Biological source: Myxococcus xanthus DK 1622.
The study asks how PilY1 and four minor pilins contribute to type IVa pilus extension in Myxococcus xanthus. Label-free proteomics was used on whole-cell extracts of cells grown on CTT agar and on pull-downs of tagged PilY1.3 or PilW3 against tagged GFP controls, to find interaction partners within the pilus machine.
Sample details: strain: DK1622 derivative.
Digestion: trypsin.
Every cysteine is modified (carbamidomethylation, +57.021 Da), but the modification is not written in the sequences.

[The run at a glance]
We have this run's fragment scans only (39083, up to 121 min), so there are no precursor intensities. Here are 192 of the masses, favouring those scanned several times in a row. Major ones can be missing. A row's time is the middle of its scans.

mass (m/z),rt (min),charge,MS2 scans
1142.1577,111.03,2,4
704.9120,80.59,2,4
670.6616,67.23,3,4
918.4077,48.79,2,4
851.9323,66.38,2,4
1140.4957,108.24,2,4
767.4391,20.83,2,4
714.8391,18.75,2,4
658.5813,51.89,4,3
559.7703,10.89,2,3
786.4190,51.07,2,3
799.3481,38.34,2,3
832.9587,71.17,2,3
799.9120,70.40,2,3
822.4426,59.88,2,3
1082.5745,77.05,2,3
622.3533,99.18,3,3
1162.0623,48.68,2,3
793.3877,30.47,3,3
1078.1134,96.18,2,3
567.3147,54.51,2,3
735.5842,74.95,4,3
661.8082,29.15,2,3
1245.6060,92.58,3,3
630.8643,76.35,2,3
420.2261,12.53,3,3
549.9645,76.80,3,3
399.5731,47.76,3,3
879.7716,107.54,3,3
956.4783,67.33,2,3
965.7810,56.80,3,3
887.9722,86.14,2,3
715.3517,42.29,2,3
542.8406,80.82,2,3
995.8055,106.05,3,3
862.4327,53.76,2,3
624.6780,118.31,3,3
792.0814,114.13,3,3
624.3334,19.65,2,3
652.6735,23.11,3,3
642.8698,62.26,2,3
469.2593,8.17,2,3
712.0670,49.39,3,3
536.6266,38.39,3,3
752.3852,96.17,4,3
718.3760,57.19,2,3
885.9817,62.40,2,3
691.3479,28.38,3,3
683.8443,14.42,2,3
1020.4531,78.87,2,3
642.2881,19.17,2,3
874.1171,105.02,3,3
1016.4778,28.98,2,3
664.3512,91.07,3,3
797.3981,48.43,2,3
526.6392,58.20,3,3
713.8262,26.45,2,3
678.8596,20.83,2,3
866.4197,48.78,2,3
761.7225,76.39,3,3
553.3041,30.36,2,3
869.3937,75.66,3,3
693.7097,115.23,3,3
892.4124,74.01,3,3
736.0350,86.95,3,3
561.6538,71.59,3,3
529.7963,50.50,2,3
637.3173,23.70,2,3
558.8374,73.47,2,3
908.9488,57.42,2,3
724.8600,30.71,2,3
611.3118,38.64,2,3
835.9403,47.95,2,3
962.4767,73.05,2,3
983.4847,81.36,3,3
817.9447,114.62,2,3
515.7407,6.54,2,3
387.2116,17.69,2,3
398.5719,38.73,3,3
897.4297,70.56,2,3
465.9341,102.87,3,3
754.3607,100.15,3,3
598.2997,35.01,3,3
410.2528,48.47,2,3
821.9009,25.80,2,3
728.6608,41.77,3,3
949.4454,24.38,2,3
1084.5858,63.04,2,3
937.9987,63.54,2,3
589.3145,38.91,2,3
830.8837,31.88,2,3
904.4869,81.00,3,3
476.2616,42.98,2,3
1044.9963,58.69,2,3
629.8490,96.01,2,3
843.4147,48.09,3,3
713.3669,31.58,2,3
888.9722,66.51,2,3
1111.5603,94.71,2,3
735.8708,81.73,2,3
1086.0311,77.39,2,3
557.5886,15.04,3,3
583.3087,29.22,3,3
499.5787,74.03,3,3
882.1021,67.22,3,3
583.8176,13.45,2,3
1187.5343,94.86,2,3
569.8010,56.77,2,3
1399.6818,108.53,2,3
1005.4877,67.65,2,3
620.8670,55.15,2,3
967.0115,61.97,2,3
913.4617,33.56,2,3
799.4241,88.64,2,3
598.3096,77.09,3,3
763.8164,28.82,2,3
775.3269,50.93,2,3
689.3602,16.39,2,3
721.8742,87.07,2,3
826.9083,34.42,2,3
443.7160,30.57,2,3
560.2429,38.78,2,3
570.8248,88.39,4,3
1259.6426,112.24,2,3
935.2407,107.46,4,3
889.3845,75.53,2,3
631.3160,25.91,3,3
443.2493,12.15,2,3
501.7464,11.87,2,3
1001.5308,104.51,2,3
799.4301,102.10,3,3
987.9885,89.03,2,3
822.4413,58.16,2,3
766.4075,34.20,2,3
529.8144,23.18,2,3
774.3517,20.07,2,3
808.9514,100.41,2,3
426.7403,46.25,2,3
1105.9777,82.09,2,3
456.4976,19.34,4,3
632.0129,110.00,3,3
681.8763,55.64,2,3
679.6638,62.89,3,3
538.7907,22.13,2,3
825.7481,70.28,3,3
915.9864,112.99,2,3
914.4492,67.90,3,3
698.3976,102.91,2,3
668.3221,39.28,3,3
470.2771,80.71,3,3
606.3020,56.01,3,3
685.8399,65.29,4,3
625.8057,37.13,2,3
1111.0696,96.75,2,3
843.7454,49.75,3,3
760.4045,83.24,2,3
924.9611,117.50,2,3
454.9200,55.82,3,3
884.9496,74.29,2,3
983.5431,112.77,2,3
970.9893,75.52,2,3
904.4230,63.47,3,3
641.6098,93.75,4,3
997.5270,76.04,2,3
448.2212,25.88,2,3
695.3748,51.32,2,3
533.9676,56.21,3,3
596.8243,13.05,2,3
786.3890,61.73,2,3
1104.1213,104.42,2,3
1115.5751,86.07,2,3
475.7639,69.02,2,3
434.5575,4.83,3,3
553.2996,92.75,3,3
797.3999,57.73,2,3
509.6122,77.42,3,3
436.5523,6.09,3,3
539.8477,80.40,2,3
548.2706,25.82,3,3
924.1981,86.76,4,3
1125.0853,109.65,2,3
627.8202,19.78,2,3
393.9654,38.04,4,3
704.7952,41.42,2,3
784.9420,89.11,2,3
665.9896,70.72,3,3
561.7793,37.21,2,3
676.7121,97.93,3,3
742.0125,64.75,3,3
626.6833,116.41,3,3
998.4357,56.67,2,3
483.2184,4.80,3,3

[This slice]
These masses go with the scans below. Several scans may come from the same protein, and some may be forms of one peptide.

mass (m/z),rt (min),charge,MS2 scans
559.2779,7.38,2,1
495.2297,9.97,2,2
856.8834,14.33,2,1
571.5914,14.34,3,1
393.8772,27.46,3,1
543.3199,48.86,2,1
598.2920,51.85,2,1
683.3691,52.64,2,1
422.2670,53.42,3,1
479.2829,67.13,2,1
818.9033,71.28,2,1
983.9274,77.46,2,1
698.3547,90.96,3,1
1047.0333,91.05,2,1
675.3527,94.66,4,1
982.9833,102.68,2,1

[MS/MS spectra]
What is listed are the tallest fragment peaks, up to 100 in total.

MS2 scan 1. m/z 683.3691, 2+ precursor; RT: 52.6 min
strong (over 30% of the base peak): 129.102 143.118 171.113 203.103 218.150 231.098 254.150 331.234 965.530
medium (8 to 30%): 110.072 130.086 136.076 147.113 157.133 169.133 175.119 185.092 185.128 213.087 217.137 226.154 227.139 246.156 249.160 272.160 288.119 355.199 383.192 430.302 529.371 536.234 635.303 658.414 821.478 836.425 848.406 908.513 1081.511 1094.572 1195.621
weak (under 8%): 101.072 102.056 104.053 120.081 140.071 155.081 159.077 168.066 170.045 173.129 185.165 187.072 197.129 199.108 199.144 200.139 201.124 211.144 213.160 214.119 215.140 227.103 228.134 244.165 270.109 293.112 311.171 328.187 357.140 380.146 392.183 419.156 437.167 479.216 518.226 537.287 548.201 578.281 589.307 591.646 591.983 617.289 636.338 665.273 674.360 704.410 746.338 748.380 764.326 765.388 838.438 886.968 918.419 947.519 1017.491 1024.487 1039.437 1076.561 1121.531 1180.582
Top hit: GLTEGSYEVVIAK
Confidence: 99%
From: Lipoxygenase family protein (MXAN_1744, Q1DBH9)
Fragment assignments: immonium E = 102.056, y1-H2O = 129.102, y1-NH3 = 130.086, immonium Y = 136.076, a2 = 143.118, y1 = 147.113, internal-IA-CO = 157.133, internal-EG-CO = 159.077, b2 = 171.113, internal-IA = 185.128, internal-VI-CO = 185.165, internal-EG = 187.072, internal-LT-H2O = 197.129, internal-VV = 199.144, y2-H2O = 200.139, y2-NH3 = 201.124, internal-TE-CO = 203.103, internal-TE-H2O = 213.087, internal-VI = 213.160, internal-LT = 215.140, y2 = 218.150, internal-TE = 231.098, a3 = 244.165, b3-H2O = 254.150, internal-TEG-H2O = 270.109, b3 = 272.160, internal-TEG = 288.119, internal-YE = 293.112, internal-EVV = 328.187, y3 = 331.234, internal-SYE = 380.146, b4-H2O = 383.192, internal-YEV = 392.183, y4 = 430.302, internal-EGSY = 437.167, internal-SYEV = 479.216, y5 = 529.371, y11-H2O++ = 589.307, y6 = 658.414, precursor-H2O++ = 674.360, y7 = 821.478, y8 = 908.513, b9-H2O = 918.419, y9-H2O = 947.519, y9 = 965.530, b10-H2O = 1017.491, y10-H2O = 1076.561, y10 = 1094.572, y11 = 1195.621

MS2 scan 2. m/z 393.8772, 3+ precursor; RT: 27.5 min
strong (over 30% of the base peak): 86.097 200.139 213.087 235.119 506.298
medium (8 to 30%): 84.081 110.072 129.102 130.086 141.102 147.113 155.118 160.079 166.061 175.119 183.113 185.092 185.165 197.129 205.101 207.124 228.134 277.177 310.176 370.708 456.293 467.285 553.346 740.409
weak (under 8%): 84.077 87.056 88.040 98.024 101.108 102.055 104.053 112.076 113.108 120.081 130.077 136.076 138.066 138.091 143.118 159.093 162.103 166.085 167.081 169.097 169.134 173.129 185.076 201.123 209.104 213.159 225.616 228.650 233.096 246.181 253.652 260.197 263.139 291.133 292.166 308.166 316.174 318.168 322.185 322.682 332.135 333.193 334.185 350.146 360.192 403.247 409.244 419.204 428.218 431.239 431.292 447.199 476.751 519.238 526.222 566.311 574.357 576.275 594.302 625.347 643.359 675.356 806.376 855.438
Top hit: NLPDPHPVYK
Confidence: 99%
From: Lipoxygenase family protein (MXAN_1744, Q1DBH9)
Fragment assignments: immonium K-NH3 = 84.081, immonium L/I = 86.097, a1 = 87.056, immonium D = 88.040, immonium K = 101.108, immonium H = 110.072, y1-H2O = 129.102, y1-NH3 = 130.086, immonium Y = 136.076, y1 = 147.113, internal-PV-CO = 169.134, internal-PD-CO = 185.092, internal-PV = 197.129, a2 = 200.139, internal-PH-CO = 207.124, internal-PD = 213.087, b2 = 228.134, internal-PH = 235.119, y4++ = 253.652, internal-VY = 263.139, y2-H2O = 292.166, y2 = 310.176, y8+++ = 318.168, y5++ = 322.185, internal-HPV = 334.185, internal-DPH = 350.146, internal-PVY = 360.192, y6++ = 370.708, y3 = 409.244, y7++ = 428.218, internal-PHPV = 431.239, internal-PDPH = 447.199, y8++ = 476.751, y4 = 506.298, internal-PHPVY = 594.302, y5 = 643.359, y6 = 740.409, y7 = 855.438

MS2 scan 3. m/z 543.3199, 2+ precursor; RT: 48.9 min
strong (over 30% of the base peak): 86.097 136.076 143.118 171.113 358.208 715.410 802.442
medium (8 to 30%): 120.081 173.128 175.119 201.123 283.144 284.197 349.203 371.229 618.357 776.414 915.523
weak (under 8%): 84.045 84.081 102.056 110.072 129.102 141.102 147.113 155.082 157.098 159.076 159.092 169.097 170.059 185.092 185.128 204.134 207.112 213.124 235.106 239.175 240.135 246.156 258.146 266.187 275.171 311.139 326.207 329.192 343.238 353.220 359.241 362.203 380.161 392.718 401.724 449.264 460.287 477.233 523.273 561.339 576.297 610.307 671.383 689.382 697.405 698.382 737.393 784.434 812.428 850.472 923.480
Top hit: GLLSPGTTLAR
Confidence: 99%
From: Lipoxygenase family protein (MXAN_1744, Q1DBH9)
Fragment assignments: immonium L/I = 86.097, a2 = 143.118, internal-PG = 155.082, internal-SP-CO = 157.098, internal-GT = 159.076, b2 = 171.113, internal-LS-CO = 173.128, y1 = 175.119, internal-SP = 185.092, internal-LA = 185.128, internal-LS = 201.123, y2 = 246.156, b3-H2O = 266.187, b3 = 284.197, y7-H2O++ = 349.203, b4-H2O = 353.220, y7++ = 358.208, y3 = 359.241, b4 = 371.229, y8-H2O++ = 392.718, y8++ = 401.724, y9-H2O++ = 449.264, y4 = 460.287, y5 = 561.339, y6 = 618.357, y7-H2O = 697.405, y7-NH3 = 698.382, y7 = 715.410, y8-H2O = 784.434, y8 = 802.442, y9 = 915.523

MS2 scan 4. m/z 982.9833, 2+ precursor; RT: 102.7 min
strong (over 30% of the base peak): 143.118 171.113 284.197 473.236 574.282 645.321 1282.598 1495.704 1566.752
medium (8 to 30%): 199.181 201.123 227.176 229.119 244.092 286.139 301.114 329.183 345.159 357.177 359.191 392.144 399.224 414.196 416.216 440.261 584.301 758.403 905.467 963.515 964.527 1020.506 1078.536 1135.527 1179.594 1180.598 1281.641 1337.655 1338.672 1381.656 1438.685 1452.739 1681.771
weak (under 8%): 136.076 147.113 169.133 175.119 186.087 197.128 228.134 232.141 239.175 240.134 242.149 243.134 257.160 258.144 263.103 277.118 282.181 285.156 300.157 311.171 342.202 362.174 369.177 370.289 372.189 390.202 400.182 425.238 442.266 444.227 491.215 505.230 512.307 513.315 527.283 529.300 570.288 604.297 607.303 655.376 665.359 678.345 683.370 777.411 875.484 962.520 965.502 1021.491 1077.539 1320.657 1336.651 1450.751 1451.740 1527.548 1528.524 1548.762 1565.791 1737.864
Top hit: GLLDAGGVFDDFIATGGPDK
Confidence: 99%
From: Lipoxygenase family protein (MXAN_1744, Q1DBH9)
Fragment assignments: a2 = 143.118, y1 = 147.113, b2 = 171.113, internal-AGG = 186.087, internal-LL-CO = 199.181, internal-LD-CO = 201.123, internal-LL = 227.176, internal-LD = 229.119, internal-DAG = 244.092, internal-FD = 263.103, b3 = 284.197, internal-AGGV = 285.156, internal-LDA = 300.157, internal-DAGG = 301.114, internal-LLD = 342.202, internal-LDAG = 357.177, y3 = 359.191, internal-VFD = 362.174, b4 = 399.224, y4 = 416.216, y5 = 473.236, internal-DDFI = 491.215, b6 = 527.283, y6 = 574.282, b7 = 584.301, y7 = 645.321, a8 = 655.376, b8-H2O = 665.359, b8 = 683.370, y8 = 758.403, y9 = 905.467, y10 = 1020.506, y11 = 1135.527, y12 = 1282.598, b13 = 1320.657, y13 = 1381.656, y14 = 1438.685, y15 = 1495.704, y16 = 1566.752, y17 = 1681.771

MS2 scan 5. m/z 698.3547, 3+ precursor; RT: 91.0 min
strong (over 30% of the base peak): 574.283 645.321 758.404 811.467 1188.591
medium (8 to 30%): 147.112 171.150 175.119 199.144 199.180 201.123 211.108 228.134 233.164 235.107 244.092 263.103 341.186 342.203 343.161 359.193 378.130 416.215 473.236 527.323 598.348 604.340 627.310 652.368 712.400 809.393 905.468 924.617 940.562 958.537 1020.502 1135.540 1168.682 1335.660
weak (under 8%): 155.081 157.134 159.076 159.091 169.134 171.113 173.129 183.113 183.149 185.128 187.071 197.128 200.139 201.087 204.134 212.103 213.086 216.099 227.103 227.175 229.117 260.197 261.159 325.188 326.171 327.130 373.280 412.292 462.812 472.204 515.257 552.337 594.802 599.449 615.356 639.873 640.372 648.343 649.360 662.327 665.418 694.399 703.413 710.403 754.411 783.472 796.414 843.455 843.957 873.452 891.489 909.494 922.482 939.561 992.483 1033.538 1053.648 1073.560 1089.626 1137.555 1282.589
Against scan 4, this peptide measures about 128.09 Da heavier. Shared peaks include that scan's y4, y5, y6, y7, y8, y9, y10 and y12. Moved by the same mass: that scan's b3 to 412.292 (b4 here), b4 to 527.323 (b5 here), b7 to 712.400 (b8 here), b8 to 811.467 (b9 here).
Top hit: KGLLDAGGVFDDFIATGGPDK
Confidence: 99%
From: Lipoxygenase family protein (MXAN_1744, Q1DBH9)
Fragment assignments: y1 = 147.112, internal-GP = 155.081, internal-IA-CO = 157.134, internal-TG = 159.076, internal-GL = 171.113, internal-IA = 185.128, internal-DA = 187.071, internal-LL-CO = 199.180, internal-LD-CO = 201.123, internal-GGP = 212.103, internal-PD = 213.086, internal-TGG = 216.099, internal-LL = 227.175, internal-LD = 229.117, internal-FI-CO = 233.164, internal-FD-CO = 235.107, internal-DAG = 244.092, internal-FI = 261.159, internal-FD = 263.103, internal-GGPD = 327.130, y3-H2O = 341.186, internal-LLD = 342.203, y3 = 359.193, internal-FDD = 378.130, b4 = 412.292, y4 = 416.215, y5 = 473.236, b5 = 527.323, y6 = 574.283, b12++ = 594.802, y7-H2O = 627.310, y7 = 645.321, b8 = 712.400, y8 = 758.404, a9 = 783.472, b9 = 811.467, y9 = 905.468, b10 = 958.537, y10 = 1020.502, b11 = 1073.560, b12 = 1188.591, y12 = 1282.589, b13 = 1335.660
Apparently also in the isolation window: VQDEPEVLLLLK, 2+, precursor 698.41. Ions: b2 = 228.134, y2 = 260.197, b3 = 343.161, y3 = 373.280, b4 = 472.204, y5 = 599.449, y8 = 924.617, y10 = 1168.682

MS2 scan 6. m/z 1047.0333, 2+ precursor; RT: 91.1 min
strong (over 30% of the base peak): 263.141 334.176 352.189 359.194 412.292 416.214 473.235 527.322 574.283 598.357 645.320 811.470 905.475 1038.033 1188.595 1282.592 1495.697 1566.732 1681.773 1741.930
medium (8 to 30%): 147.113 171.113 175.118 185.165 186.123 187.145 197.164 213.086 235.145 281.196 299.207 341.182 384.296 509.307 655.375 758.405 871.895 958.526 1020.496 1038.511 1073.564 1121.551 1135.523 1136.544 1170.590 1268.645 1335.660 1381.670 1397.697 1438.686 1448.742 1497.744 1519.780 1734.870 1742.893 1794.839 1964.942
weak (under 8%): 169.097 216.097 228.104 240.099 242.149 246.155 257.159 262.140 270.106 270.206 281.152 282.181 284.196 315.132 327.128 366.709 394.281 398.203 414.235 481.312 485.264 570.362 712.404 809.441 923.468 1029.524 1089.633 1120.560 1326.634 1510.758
The same neutral mass as scan 5, in a different charge state and at about the same time. Shared peaks include scan 5's y4, y5, y6, y7, y8, y9, y10 and y12.
Top hit: KGLLDAGGVFDDFIATGGPDK
Confidence: 99%
From: Lipoxygenase family protein (MXAN_1744, Q1DBH9)
Fragment assignments: y1 = 147.113, b2-NH3 = 169.097, internal-GL = 171.113, b2 = 186.123, internal-PD = 213.086, internal-TGG = 216.097, y2 = 262.140, internal-GPD = 270.106, b3-H2O = 281.196, b3-NH3 = 282.181, internal-GLL = 284.196, b3 = 299.207, internal-GGPD = 327.128, y3-H2O = 341.182, y3 = 359.194, a4 = 384.296, b4-H2O = 394.281, y4-H2O = 398.203, b4 = 412.292, y4 = 416.214, y5 = 473.235, b5-H2O = 509.307, b5 = 527.322, a6 = 570.362, y6 = 574.283, b6 = 598.357, y7 = 645.320, b7 = 655.375, b8 = 712.404, y8 = 758.405, b9 = 811.470, y9 = 905.475, b10 = 958.526, y10 = 1020.496, precursor-H2O++ = 1038.033, precursor-NH3++ = 1038.511, b11 = 1073.564, y11 = 1135.523, b12-H2O = 1170.590, b12 = 1188.595, y12 = 1282.592, b13 = 1335.660, y13 = 1381.670, y14 = 1438.686, b14 = 1448.742, y15 = 1495.697, b15 = 1519.780, y16 = 1566.732, y17 = 1681.773, b18 = 1734.870, y18 = 1794.839, y20 = 1964.942

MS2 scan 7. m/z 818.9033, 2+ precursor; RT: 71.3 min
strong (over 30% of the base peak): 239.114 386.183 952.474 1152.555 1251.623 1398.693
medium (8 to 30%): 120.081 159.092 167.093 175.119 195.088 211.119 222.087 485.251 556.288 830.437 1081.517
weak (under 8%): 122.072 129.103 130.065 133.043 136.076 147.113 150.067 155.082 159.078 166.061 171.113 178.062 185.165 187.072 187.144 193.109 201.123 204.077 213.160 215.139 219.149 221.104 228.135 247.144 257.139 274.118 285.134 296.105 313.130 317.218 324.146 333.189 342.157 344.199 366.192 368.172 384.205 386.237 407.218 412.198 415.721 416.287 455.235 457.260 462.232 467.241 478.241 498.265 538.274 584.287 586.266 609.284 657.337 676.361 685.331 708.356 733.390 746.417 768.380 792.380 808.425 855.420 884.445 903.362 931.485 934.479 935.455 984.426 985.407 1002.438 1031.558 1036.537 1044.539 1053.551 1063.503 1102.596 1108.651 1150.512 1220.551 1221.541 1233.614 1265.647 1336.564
Top hit: THFVAEPFVMATMR
Confidence: 99%
From: Lipoxygenase family protein (MXAN_1744, Q1DBH9)
Fragment assignments: immonium F = 120.081, internal-VA = 171.113, y1 = 175.119, a2 = 211.119, internal-FV-CO = 219.149, b2-H2O = 221.104, b2 = 239.114, internal-FV = 247.144, internal-HF-CO = 257.139, internal-HF = 285.134, internal-PFV = 344.199, b3-H2O = 368.172, internal-HFV = 384.205, b3 = 386.183, b4-H2O = 467.241, y4 = 478.241, b4 = 485.251, b5-H2O = 538.274, b5 = 556.288, y5 = 609.284, a6 = 657.337, b6 = 685.331, y6 = 708.356, y13++ = 768.380, y7 = 855.420, y8-NH3 = 935.455, y8 = 952.474, y9-H2O = 1063.503, y9 = 1081.517, y10 = 1152.555, y11-H2O = 1233.614, y11 = 1251.623, y12 = 1398.693

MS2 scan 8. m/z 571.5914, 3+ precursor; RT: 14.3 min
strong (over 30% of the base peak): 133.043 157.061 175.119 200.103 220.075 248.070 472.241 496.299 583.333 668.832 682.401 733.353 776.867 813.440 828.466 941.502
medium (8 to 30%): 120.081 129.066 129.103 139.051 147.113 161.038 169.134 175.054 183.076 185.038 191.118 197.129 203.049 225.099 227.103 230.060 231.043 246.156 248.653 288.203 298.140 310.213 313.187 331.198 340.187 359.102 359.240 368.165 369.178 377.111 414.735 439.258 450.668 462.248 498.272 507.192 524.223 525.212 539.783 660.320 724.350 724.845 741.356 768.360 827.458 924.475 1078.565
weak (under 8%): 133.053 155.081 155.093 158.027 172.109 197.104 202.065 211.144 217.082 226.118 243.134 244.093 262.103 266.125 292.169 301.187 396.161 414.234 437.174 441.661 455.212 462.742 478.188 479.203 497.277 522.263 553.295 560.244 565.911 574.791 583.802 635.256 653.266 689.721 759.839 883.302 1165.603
Top hit: CSEGNSHQMVSHALR
Confidence: 99%
From: Lipoxygenase family protein (MXAN_1744, Q1DBH9)
Fragment assignments: a1 = 133.043, y1 = 175.119, internal-SH-CO = 197.104, internal-SE = 217.082, a2 = 220.075, internal-SH = 225.099, b2-H2O = 230.060, b2 = 248.070, y4++ = 248.653, internal-HQ = 266.125, y2 = 288.203, y5++ = 292.169, b3-H2O = 359.102, y3 = 359.240, b3 = 377.111, internal-GNSH = 396.161, b8-H2O++ = 441.661, b8++ = 450.668, y8-H2O++ = 462.248, y8-NH3++ = 462.742, y4 = 496.299, y9++ = 539.783, precursor-NH3+++ = 565.911, y10-NH3++ = 574.791, y5 = 583.333, y12-NH3++ = 660.320, y12++ = 668.832, y6 = 682.401, y13-H2O++ = 724.350, y13-NH3++ = 724.845, y13++ = 733.353, y14-NH3++ = 768.360, y14++ = 776.867, y7 = 813.440, b8-NH3 = 883.302, y8-NH3 = 924.475, y8 = 941.502, y9 = 1078.565

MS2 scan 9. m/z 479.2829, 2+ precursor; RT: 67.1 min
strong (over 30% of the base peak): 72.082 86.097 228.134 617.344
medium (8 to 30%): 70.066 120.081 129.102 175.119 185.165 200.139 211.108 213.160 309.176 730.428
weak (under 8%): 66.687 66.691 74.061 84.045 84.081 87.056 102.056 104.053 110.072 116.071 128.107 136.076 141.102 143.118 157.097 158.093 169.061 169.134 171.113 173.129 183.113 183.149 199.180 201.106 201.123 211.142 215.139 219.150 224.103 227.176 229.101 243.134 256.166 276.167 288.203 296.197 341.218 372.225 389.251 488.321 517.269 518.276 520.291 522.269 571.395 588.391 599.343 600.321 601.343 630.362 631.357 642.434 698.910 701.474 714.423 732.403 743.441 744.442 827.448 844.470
Top hit: LNLPMLTR
Confidence: 99%
From: Lipoxygenase family protein (MXAN_1744, Q1DBH9)
Fragment assignments: immonium P = 70.066, immonium T = 74.061, immonium L/I = 86.097, immonium N = 87.056, immonium M = 104.053, y1-NH3 = 158.093, y1 = 175.119, internal-LP-CO = 183.149, a2 = 200.139, internal-PM-CO = 201.106, b2-NH3 = 211.108, internal-LP = 211.142, internal-LT = 215.139, b2 = 228.134, internal-PM = 229.101, y2 = 276.167, y5++ = 309.176, b3 = 341.218, y3-NH3 = 372.225, y3 = 389.251, y4 = 520.291, y5-NH3 = 600.321, y5 = 617.344, y6 = 730.428, y7-NH3 = 827.448, y7 = 844.470

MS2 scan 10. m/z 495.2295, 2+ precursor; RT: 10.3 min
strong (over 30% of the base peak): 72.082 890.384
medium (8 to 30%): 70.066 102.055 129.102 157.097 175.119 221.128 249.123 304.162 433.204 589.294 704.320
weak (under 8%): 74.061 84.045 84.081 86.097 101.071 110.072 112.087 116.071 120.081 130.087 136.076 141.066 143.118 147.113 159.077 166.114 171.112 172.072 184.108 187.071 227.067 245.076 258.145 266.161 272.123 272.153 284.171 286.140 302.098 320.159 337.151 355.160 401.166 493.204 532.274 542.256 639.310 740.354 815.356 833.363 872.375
Top hit: VGEDGVEER
Confidence: 99%
From: Lipoxygenase family protein (MXAN_1744, Q1DBH9)
Fragment assignments: immonium V = 72.082, immonium E-H2O = 84.045, immonium E = 102.055, immonium R-NH3 = 112.087, a2 = 129.102, b2 = 157.097, internal-GE-CO = 159.077, y1 = 175.119, internal-GE = 187.071, internal-ED-H2O = 227.067, internal-ED = 245.076, a3 = 258.145, internal-DGV = 272.123, b3 = 286.140, internal-GED = 302.098, y2 = 304.162, b4 = 401.166, y3 = 433.204, y4 = 532.274, y5 = 589.294, y6 = 704.320, y7 = 833.363, y8-H2O = 872.375, y8 = 890.384

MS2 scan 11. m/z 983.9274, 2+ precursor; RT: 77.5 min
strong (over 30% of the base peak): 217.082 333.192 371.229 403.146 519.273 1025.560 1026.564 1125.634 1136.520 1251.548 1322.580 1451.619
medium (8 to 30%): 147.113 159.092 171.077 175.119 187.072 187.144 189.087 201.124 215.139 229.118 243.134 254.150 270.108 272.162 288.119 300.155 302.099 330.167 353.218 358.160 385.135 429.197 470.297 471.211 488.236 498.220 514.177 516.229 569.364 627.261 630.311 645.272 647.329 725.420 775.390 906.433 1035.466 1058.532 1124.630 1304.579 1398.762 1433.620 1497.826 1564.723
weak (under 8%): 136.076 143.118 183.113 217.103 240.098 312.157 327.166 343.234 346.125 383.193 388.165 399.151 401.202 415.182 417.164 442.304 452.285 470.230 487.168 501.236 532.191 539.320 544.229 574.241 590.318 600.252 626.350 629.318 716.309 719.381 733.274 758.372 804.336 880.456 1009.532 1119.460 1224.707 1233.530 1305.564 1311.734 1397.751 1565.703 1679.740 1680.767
Top hit: TDADLEADTEMQQWWK
Confidence: 99%
From: Lipoxygenase family protein (MXAN_1744, Q1DBH9)
Fragment assignments: y1 = 147.113, immonium W = 159.092, internal-DA = 187.072, a2 = 189.087, internal-DL-CO = 201.124, internal-LE-CO = 215.139, b2 = 217.082, internal-DL = 229.118, internal-LE = 243.134, b3-H2O = 270.108, b3 = 288.119, internal-ADL = 300.155, internal-DAD = 302.099, y2 = 333.192, internal-DTE = 346.125, internal-DLE = 358.160, b4-H2O = 385.135, internal-MQQ = 388.165, b4 = 403.146, internal-DADL = 415.182, internal-EADT = 417.164, internal-ADLE = 429.197, a5 = 488.236, b5-H2O = 498.220, b5 = 516.229, y3 = 519.273, internal-MQQW = 574.241, b6-H2O = 627.261, y4-H2O = 629.318, y4-NH3 = 630.311, b6 = 645.272, y4 = 647.329, b7 = 716.309, y5 = 775.390, y6 = 906.433, y7 = 1035.466, y8 = 1136.520, y9-H2O = 1233.530, y9 = 1251.548, y10-H2O = 1304.579, y10-NH3 = 1305.564, y10 = 1322.580, y11-H2O = 1433.620, y11 = 1451.619, y12 = 1564.723, y13 = 1679.740

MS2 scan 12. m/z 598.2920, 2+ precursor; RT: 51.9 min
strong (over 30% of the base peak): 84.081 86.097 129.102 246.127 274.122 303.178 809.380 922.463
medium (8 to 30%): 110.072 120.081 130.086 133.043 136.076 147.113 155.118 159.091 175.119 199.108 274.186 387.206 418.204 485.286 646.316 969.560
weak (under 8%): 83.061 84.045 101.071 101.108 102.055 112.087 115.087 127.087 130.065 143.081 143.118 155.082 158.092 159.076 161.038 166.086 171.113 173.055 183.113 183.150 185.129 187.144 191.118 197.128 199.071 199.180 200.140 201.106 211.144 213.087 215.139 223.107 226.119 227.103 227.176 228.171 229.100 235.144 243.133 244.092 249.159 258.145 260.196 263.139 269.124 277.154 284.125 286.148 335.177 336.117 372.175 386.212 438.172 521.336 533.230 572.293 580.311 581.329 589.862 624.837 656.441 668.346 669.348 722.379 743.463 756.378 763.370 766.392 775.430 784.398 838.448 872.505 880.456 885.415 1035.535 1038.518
Top hit: CLLYLDDQR
Confidence: 99%
From: Lipoxygenase family protein (MXAN_1744, Q1DBH9)
Fragment assignments: immonium Q-NH3 = 84.045, immonium L/I = 86.097, immonium Q = 101.071, immonium R-NH3 = 112.087, a1 = 133.043, immonium Y = 136.076, y1-NH3 = 158.092, y1 = 175.119, internal-LL-CO = 199.180, internal-LL = 227.176, internal-DQ = 244.092, a2 = 246.127, internal-LY-CO = 249.159, b2 = 274.122, internal-LY = 277.154, y2-NH3 = 286.148, y2 = 303.178, b3 = 387.206, y3 = 418.204, y4 = 533.230, y5 = 646.316, y6 = 809.380, y7 = 922.463

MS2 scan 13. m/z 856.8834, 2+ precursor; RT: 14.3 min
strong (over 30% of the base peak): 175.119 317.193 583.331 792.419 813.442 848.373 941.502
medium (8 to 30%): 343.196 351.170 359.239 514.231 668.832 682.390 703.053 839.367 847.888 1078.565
Same neutral mass as scan 8, in a different charge state and at about the same time. Recurring here: that scan's y1, y3, y5, y7, y8, y9 and y12++.
Top hit: CSEGNSHQMVSHALR
Confidence: 99%
From: Lipoxygenase family protein (MXAN_1744, Q1DBH9)
Fragment assignments: y1 = 175.119, y3 = 359.239, y5 = 583.331, y12++ = 668.832, y7 = 813.442, precursor-H2O++ = 847.888, precursor-NH3++ = 848.373, y8 = 941.502, y9 = 1078.565

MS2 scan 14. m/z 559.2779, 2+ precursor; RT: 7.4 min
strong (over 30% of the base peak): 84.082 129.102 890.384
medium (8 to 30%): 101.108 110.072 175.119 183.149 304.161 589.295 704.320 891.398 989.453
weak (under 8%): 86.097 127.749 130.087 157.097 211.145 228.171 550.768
Against scan 10, this peptide measures about 128.10 Da heavier. Shared peaks include scan 10's y1, y2, y5, y6 and y8.
Top hit: KVGEDGVEER
Confidence: 99%
From: Lipoxygenase family protein (MXAN_1744, Q1DBH9)
Fragment assignments: immonium K-NH3 = 84.082, a1 = 101.108, internal-VG-CO = 129.102, internal-VG = 157.097, y1 = 175.119, b2-NH3 = 211.145, b2 = 228.171, y2 = 304.161, precursor-NH3++ = 550.768, y5 = 589.295, y6 = 704.320, y8 = 890.384, y9 = 989.453

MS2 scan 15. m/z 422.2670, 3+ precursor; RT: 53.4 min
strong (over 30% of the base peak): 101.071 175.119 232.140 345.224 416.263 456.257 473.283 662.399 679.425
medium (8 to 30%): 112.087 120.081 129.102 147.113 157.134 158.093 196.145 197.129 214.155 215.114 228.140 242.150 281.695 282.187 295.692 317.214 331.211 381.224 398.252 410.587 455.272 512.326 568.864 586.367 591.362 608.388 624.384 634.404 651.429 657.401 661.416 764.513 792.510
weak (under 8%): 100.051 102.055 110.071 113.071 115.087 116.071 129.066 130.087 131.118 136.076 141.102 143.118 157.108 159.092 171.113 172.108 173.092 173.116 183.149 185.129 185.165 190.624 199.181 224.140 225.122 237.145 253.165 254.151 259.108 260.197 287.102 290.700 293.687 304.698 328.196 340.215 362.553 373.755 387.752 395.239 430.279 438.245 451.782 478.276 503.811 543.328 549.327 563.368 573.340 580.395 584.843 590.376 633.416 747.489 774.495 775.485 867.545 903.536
Top hit: QLRPLAIQLGR
Confidence: 99%
From: Lipoxygenase family protein (MXAN_1744, Q1DBH9)
Fragment assignments: a1 = 101.071, immonium R-NH3 = 112.087, internal-LG-CO = 143.118, y1-H2O = 157.108, internal-LA-CO = 157.134, y1-NH3 = 158.093, internal-LG = 171.113, y3++ = 173.116, y1 = 175.119, internal-LA = 185.129, b3-H2O++ = 190.624, a2 = 214.155, y2-NH3 = 215.114, b2-H2O = 224.140, b2-NH3 = 225.122, y2 = 232.140, y4++ = 237.145, b2 = 242.150, y5++ = 293.687, b5-H2O++ = 295.692, b5++ = 304.698, y3-NH3 = 328.196, b6-H2O++ = 331.211, b6++ = 340.215, y3 = 345.224, b3-NH3 = 381.224, b7-H2O++ = 387.752, b3 = 398.252, precursor-H2O+++ = 416.263, b8-H2O++ = 451.782, y4-H2O = 455.272, y4-NH3 = 456.257, y4 = 473.283, b4-NH3 = 478.276, y9-NH3++ = 503.811, y9++ = 512.326, y10++ = 568.864, a5 = 580.395, y5 = 586.367, b5-H2O = 590.376, b5-NH3 = 591.362, b5 = 608.388, a6 = 651.429, y6 = 657.401, b6-H2O = 661.416, b6-NH3 = 662.399, b6 = 679.425, a7 = 764.513, b7-H2O = 774.495, b7-NH3 = 775.485, b7 = 792.510, y8 = 867.545, b8-NH3 = 903.536

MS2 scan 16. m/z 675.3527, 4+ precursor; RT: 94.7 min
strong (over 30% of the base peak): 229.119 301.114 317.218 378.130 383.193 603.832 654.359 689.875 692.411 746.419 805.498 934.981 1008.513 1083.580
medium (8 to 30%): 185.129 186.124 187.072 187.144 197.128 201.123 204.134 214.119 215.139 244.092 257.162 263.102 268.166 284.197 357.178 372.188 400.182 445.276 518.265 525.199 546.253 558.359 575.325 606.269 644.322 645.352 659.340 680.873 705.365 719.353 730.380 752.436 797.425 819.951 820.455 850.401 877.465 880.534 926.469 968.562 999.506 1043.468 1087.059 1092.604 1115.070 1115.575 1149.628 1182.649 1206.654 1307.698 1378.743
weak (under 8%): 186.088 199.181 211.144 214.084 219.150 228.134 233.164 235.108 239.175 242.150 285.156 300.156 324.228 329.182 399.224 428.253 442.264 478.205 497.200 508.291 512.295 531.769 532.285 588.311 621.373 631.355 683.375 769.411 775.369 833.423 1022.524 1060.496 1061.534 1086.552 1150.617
Compared with scan 4, the neutral mass is about 733.43 Da heavier. The peaks in common include scan 4's b3, b4 and b8. Shifted by that mass: scan 4's y1 to 880.534 (y8 here), y3 to 1092.604 (y10 here), y4 to 1149.628 (y11 here), y5 to 1206.654 (y12 here), y6 to 1307.698 (y13 here).
Top hit: GLLDAGGVFDDFIATGGPDKGHLQLGK
Confidence: 99%
From: Lipoxygenase family protein (MXAN_1744, Q1DBH9)
Fragment assignments: internal-IA = 185.129, internal-AGG = 186.088, y2-H2O = 186.124, internal-DA = 187.072, internal-LD-CO = 201.123, y2 = 204.134, internal-GGV = 214.119, internal-LD = 229.119, internal-FD-CO = 235.108, internal-LQ = 242.150, internal-DAG = 244.092, internal-FD = 263.102, b3 = 284.197, internal-AGGV = 285.156, internal-LDA = 300.156, internal-DAGG = 301.114, y3 = 317.218, internal-LDAG = 357.178, internal-FDD = 378.130, b4 = 399.224, y4-NH3 = 428.253, y4 = 445.276, internal-FDDF = 525.199, y5 = 558.359, y11++ = 575.325, y12++ = 603.832, y13-H2O++ = 645.352, y13++ = 654.359, y14-H2O++ = 680.873, b8 = 683.375, y14++ = 689.875, y15++ = 746.419, y7 = 752.436, y16++ = 819.951, y17++ = 877.465, y8 = 880.534, y18-NH3++ = 926.469, y18++ = 934.981, y19-H2O++ = 999.506, y19++ = 1008.513, b11 = 1060.496, y21++ = 1086.552, y10 = 1092.604, y22++ = 1115.070, y22++ isotope = 1115.575, y11 = 1149.628, y12 = 1206.654, y13 = 1307.698, y14 = 1378.743

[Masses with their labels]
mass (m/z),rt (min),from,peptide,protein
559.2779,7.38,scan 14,KVGEDGVEER,Lipoxygenase family protein (Q1DBH9)
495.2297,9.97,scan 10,VGEDGVEER,Lipoxygenase family protein (Q1DBH9)
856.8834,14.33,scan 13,CSEGNSHQMVSHALR,Lipoxygenase family protein (Q1DBH9)
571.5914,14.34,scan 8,CSEGNSHQMVSHALR,Lipoxygenase family protein (Q1DBH9)
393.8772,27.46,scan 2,NLPDPHPVYK,Lipoxygenase family protein (Q1DBH9)
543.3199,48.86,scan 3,GLLSPGTTLAR,Lipoxygenase family protein (Q1DBH9)
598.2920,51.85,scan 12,CLLYLDDQR,Lipoxygenase family protein (Q1DBH9)
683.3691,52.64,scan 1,GLTEGSYEVVIAK,Lipoxygenase family protein (Q1DBH9)
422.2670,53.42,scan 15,QLRPLAIQLGR,Lipoxygenase family protein (Q1DBH9)
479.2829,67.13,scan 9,LNLPMLTR,Lipoxygenase family protein (Q1DBH9)
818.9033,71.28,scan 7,THFVAEPFVMATMR,Lipoxygenase family protein (Q1DBH9)
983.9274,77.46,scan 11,TDADLEADTEMQQWWK,Lipoxygenase family protein (Q1DBH9)
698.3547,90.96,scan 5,KGLLDAGGVFDDFIATGGPDK,Lipoxygenase family protein (Q1DBH9)
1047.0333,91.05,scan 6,KGLLDAGGVFDDFIATGGPDK,Lipoxygenase family protein (Q1DBH9)
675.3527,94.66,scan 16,GLLDAGGVFDDFIATGGPDKGHLQLGK,Lipoxygenase family protein (Q1DBH9)
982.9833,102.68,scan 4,GLLDAGGVFDDFIATGGPDK,Lipoxygenase family protein (Q1DBH9)

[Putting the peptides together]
- Scans 1, 2, 3, 4, 5, 6, 7, 8, 9, 10, 11, 12, 13, 14, 15 and 16: 14 peptides of Lipoxygenase family protein (MXAN_1744, Q1DBH9). These scans cover residues 172-184, 191-198, 260-270, 293-302, 310-329, 355-393, 411-438 and 496-511 of its 675 residues.